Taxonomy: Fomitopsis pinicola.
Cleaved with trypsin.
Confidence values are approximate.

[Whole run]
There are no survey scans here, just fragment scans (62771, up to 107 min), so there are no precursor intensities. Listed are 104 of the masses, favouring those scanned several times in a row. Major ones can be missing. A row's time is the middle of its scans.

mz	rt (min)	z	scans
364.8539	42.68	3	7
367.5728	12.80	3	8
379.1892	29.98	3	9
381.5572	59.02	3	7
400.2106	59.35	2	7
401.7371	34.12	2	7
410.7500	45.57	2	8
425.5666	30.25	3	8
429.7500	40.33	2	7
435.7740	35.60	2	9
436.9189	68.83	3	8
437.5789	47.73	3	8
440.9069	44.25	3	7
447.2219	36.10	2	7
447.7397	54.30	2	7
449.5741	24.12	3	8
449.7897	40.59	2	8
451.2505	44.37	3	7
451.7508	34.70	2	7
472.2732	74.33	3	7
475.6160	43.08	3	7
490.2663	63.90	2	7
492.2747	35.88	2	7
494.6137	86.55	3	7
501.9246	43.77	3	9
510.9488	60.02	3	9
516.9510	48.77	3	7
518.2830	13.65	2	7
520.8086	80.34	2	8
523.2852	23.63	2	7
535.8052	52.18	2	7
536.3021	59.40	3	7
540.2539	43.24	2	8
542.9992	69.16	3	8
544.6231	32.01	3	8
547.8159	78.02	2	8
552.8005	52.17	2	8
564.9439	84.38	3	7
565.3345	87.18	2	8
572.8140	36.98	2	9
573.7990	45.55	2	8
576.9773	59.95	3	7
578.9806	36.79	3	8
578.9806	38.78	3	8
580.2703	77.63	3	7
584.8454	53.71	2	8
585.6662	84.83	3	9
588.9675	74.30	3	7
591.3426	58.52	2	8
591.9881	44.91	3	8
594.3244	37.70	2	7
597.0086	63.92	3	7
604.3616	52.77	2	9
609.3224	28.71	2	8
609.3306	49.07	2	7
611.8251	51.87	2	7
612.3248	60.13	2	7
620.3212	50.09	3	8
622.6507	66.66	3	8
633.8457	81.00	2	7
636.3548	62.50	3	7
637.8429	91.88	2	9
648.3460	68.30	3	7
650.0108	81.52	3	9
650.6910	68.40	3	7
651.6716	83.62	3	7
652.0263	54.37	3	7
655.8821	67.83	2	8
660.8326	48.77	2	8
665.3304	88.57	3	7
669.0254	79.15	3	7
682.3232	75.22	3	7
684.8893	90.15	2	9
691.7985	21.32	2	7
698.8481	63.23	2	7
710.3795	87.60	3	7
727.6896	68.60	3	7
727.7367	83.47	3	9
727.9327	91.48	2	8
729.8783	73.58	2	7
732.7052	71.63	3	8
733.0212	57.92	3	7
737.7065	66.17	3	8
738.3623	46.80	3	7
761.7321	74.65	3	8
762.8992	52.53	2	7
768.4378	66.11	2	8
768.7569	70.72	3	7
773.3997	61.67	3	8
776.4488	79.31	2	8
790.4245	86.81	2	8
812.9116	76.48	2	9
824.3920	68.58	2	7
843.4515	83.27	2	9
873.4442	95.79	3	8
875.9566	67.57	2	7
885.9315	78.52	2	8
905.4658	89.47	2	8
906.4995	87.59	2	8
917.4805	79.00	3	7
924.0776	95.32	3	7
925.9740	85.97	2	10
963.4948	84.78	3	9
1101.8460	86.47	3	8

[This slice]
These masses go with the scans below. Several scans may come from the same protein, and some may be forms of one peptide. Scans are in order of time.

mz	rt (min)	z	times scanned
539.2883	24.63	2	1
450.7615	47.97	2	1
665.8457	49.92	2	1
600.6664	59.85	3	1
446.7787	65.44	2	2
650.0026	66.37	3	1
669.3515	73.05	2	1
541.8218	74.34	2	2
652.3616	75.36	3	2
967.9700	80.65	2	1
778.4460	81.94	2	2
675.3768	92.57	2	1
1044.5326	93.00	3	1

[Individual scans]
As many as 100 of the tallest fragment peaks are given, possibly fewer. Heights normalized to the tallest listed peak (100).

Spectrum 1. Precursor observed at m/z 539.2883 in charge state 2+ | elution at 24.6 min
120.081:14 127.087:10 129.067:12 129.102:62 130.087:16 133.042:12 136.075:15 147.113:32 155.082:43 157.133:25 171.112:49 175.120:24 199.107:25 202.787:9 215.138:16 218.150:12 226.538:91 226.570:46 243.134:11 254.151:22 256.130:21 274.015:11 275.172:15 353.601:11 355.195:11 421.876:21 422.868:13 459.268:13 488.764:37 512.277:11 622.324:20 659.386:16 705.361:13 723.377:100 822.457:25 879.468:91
Assigned peaks: 175.12 [y1], 459.27 [y4], 622.32 [y5], 723.38 [y6], 822.46 [y7], 879.47 [y8], 488.76 [y9++], 199.11 [b2], 256.13 [b3], 355.20 [b4], 705.36 [y6-H2O], 171.11 [a2], 127.09 [int. PG-CO], 155.08 [int. PG], 254.15 [int. PGV], 136.08 [Y immonium]
Best hit: TPGVTYVQGR (confident)
Protein: Uncharacterized protein (FOMPIDRAFT_1116789, S8FY17, Fomitopsis schrenkii)

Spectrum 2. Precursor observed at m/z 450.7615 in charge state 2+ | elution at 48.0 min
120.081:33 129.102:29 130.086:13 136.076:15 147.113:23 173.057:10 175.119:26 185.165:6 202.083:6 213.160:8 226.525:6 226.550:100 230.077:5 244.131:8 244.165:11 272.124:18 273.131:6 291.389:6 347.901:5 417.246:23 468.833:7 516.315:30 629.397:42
Assigned peaks: 175.12 [y1], 417.25 [y3], 516.32 [y4], 629.40 [y5], 173.06 [b2], 272.12 [b3], 244.13 [a3]
Best hit: DGVLVIER (confident)
Protein: Uncharacterized protein (FOMPIDRAFT_1116789, S8FY17, Fomitopsis schrenkii)

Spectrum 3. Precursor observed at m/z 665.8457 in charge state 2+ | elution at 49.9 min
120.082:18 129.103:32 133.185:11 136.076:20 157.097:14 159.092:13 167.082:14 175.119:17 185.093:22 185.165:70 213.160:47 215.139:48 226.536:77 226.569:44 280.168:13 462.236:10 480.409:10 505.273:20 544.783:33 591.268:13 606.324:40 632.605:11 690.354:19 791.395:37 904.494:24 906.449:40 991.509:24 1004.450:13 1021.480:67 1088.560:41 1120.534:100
Assigned peaks: 175.12 [y1], 462.24 [y4], 591.27 [y5], 690.35 [y6], 791.40 [y7], 991.51 [y9], 1088.56 [y10], 544.78 [y10++], 215.14 [a2]
Best hit: EIPSLTVESEAR (confident)
Protein: ornithine carbamoyltransferase (FOMPIDRAFT_1024036, S8E9E7, Fomitopsis schrenkii)

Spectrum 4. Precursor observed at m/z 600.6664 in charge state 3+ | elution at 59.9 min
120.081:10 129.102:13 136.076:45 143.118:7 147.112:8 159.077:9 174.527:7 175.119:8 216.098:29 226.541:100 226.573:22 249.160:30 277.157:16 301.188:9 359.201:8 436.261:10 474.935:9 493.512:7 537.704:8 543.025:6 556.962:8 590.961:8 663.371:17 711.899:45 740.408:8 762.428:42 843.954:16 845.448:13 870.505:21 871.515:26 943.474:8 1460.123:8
Assigned peaks: 175.12 [y1], 359.20 [y3], 943.47 [y8], 663.37 [y11++], 711.90 [y12++], 474.94 [y12+++], 762.43 [y13++], 843.95 [y14++], 277.16 [b2], 249.16 [a2], 136.08 [Y immonium]
Best hit: IYTPLLRPVEMQPSR (confident)
Protein: ornithine carbamoyltransferase (FOMPIDRAFT_1024036, S8E9E7, Fomitopsis schrenkii)

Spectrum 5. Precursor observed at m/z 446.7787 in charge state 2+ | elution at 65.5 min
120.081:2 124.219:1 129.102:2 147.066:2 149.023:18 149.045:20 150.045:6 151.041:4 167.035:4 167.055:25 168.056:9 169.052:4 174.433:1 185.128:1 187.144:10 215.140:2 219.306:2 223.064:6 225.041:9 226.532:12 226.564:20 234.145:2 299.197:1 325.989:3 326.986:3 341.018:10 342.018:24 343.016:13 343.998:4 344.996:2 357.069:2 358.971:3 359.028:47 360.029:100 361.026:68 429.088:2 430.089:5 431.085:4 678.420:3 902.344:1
Assigned peaks: 234.15 [y2], 678.42 [y6], 215.14 [b2], 129.10 [y1-H2O], 187.14 [a2], 120.08 [F immonium]
Best hit: TIALLFSK (fairly confident)
Protein: ornithine carbamoyltransferase (FOMPIDRAFT_1024036, S8E9E7, Fomitopsis schrenkii)

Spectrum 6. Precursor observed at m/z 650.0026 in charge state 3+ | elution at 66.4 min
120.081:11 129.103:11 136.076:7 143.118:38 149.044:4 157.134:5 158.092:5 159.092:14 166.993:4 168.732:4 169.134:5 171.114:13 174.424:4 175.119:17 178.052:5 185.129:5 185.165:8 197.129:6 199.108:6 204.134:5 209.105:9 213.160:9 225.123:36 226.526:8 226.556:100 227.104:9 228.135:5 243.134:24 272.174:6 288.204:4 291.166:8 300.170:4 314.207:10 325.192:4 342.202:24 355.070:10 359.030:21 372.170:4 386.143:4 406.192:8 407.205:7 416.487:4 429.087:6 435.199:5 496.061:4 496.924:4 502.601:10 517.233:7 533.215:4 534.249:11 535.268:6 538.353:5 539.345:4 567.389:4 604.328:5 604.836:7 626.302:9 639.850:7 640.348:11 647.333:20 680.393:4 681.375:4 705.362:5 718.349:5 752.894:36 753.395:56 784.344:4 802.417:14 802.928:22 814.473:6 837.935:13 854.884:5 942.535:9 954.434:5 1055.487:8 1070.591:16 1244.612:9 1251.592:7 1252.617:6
Assigned peaks: 175.12 [y1], 272.17 [y2], 954.43 [y8], 1055.49 [y9], 1251.59 [y11], 626.30 [y11++], 372.17 [b3], 680.39 [b6-NH3], 158.09 [a2], 159.09 [W immonium]
Best hit: NAWIVLPVTGETEHEPR (fairly confident)
Protein: Uncharacterized protein (FOMPIDRAFT_1116789, S8FY17, Fomitopsis schrenkii)

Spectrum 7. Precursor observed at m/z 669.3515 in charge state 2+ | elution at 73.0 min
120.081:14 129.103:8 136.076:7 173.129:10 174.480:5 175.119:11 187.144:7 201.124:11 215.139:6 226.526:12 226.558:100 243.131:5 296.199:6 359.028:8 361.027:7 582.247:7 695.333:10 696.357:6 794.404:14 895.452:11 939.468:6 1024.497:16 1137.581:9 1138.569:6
Assigned peaks: 175.12 [y1], 582.25 [y4], 695.33 [y5], 794.40 [y6], 895.45 [y7], 1024.50 [y8], 1137.58 [y9], 201.12 [b2], 296.20 [b3-H2O], 173.13 [a2], 136.08 [Y immonium]
Best hit: VTLETVLEYDR (confident)
Protein: Uncharacterized protein (FOMPIDRAFT_1116789, S8FY17, Fomitopsis schrenkii)

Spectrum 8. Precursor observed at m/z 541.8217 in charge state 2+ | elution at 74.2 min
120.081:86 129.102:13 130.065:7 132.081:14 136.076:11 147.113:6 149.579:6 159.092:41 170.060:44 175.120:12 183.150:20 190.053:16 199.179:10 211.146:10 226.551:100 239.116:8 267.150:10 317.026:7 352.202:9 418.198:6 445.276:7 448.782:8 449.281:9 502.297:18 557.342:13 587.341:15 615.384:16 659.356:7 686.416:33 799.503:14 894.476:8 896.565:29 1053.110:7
Assigned peaks: 147.11 [y1], 445.28 [y5], 502.30 [y6], 615.38 [y7], 686.42 [y8], 799.50 [y9], 896.57 [y10], 448.78 [y10++], 129.10 [y1-H2O], 159.09 [W immonium], 449.28 [y10++ M+1]
Best hit: WPLAIGLGGAK (confident)
Protein: Uncharacterized protein (FOMPIDRAFT_1116789, S8FY17, Fomitopsis schrenkii)

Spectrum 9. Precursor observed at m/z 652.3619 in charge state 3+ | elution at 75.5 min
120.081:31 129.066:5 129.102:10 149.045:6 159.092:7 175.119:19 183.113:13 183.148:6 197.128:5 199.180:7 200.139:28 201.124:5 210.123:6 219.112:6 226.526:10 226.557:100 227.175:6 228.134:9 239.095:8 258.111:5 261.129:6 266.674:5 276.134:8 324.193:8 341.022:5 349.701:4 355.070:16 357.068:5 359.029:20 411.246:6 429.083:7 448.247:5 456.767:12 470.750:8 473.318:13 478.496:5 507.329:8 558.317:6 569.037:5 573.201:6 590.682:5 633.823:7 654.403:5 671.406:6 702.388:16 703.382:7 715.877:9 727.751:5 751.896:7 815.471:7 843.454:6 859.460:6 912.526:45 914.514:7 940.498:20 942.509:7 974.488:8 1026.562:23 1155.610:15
Assigned peaks: none made
Best hit: none found

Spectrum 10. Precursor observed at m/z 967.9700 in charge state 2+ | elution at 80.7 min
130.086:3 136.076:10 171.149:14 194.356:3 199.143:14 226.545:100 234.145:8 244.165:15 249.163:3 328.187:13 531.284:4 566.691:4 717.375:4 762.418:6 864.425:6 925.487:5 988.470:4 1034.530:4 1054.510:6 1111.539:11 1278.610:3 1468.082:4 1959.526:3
Assigned peaks: 244.17 [y2], 864.43 [y7], 1034.53 [y9], 199.14 [b2], 328.19 [b3], 130.09 [y1-NH3], 171.15 [a2]
Best hit: VVELGC(cam)DQGIFWTADPK (fairly confident)
Protein: ornithine carbamoyltransferase (FOMPIDRAFT_1024036, S8E9E7, Fomitopsis schrenkii)

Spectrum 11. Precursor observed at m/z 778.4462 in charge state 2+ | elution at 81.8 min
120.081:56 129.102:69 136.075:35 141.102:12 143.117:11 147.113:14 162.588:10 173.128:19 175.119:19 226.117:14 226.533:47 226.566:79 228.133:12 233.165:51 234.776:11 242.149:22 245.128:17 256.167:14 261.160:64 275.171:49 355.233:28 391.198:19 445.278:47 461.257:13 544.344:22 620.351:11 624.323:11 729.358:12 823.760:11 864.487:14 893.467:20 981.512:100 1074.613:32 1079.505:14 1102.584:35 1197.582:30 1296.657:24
Assigned peaks: 147.11 [y1], 261.16 [y2], 1102.58 [y10], 242.15 [b3], 355.23 [b4], 129.10 [y1-H2O], 143.12 [a2], 256.17 [int. AAL], 120.08 [F immonium]
Best hit: VAALVPGDFALQLNK (fairly confident)
Protein: Uncharacterized protein (FOMPIDRAFT_1116789, S8FY17, Fomitopsis schrenkii)
Looks chimeric with: IFVTDPTYGFLQR/2 at m/z 778.91, with 175.12 [y1], 620.35 [y5], 981.51 [y8], 1197.58 [y10], 1296.66 [y11]

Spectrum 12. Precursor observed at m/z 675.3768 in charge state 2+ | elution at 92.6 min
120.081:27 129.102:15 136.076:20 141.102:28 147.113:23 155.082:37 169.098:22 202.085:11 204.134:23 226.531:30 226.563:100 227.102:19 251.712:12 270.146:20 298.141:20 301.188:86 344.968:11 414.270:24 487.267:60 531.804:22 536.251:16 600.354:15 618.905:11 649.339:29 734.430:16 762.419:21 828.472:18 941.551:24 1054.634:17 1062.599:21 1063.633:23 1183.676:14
Assigned peaks: 147.11 [y1], 204.13 [y2], 301.19 [y3], 414.27 [y4], 1062.60 [y10], 531.80 [y10++], 129.10 [y1-H2O], 270.15 [b3-H2O], 536.25 [int. PGFSF], 649.34 [int. PGFSFL], 120.08 [F immonium]
Best hit: SSLPGFSFLLPGK (fairly confident)
Protein: Uncharacterized protein (FOMPIDRAFT_1116789, S8FY17, Fomitopsis schrenkii)

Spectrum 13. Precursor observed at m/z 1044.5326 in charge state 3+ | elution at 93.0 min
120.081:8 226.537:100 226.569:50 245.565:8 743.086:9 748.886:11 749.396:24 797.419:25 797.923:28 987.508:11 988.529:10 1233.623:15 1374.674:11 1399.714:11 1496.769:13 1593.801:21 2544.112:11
Assigned peaks: 987.51 [y8], 1399.71 [y12], 1496.77 [y13], 748.89 [y13++], 1593.80 [y14], 797.42 [y14++], 1233.62 [b13], 1374.67 [b15-NH3], 120.08 [F immonium], 797.92 [y14++ M+1]
Best hit: SGSGPEAHQIVAVASFPPPTDVPDIWTLSR (tentative)
Protein: Uncharacterized protein (FOMPIDRAFT_1116789, S8FY17, Fomitopsis schrenkii), if the peptide is right

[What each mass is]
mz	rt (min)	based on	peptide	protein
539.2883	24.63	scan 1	TPGVTYVQGR	Uncharacterized protein (S8FY17)
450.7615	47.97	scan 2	DGVLVIER	Uncharacterized protein (S8FY17)
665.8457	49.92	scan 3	EIPSLTVESEAR	ornithine carbamoyltransferase (S8E9E7)
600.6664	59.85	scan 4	IYTPLLRPVEMQPSR	ornithine carbamoyltransferase (S8E9E7)
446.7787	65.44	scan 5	TIALLFSK	ornithine carbamoyltransferase (S8E9E7)
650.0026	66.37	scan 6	NAWIVLPVTGETEHEPR	Uncharacterized protein (S8FY17)
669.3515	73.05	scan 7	VTLETVLEYDR	Uncharacterized protein (S8FY17)
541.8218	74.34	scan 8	WPLAIGLGGAK	Uncharacterized protein (S8FY17)
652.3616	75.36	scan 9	unknown	-
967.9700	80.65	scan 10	VVELGC(cam)DQGIFWTADPK	ornithine carbamoyltransferase (S8E9E7)
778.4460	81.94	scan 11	VAALVPGDFALQLNK	Uncharacterized protein (S8FY17)
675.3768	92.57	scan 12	SSLPGFSFLLPGK	Uncharacterized protein (S8FY17)
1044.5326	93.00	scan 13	SGSGPEAHQIVAVASFPPPTDVPDIWTLSR (uncertain)	Uncharacterized protein (S8FY17), if the peptide is right

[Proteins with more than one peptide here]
- Scans 1, 2, 6, 7, 8, 11 and 12: 7 peptides of Uncharacterized protein (FOMPIDRAFT_1116789, S8FY17, Fomitopsis schrenkii). These scans cover residues 201-213, 517-535, 538-552, 848-857, 1090-1106 and 1261-1271 of its 1380 residues. Scan 13 may belong here too.
- Scans 3, 4, 5 and 10: 4 peptides of ornithine carbamoyltransferase (FOMPIDRAFT_1024036, S8E9E7, Fomitopsis schrenkii). These scans cover residues 36-50, 62-69, 162-173 and 224-240 of its 382 residues.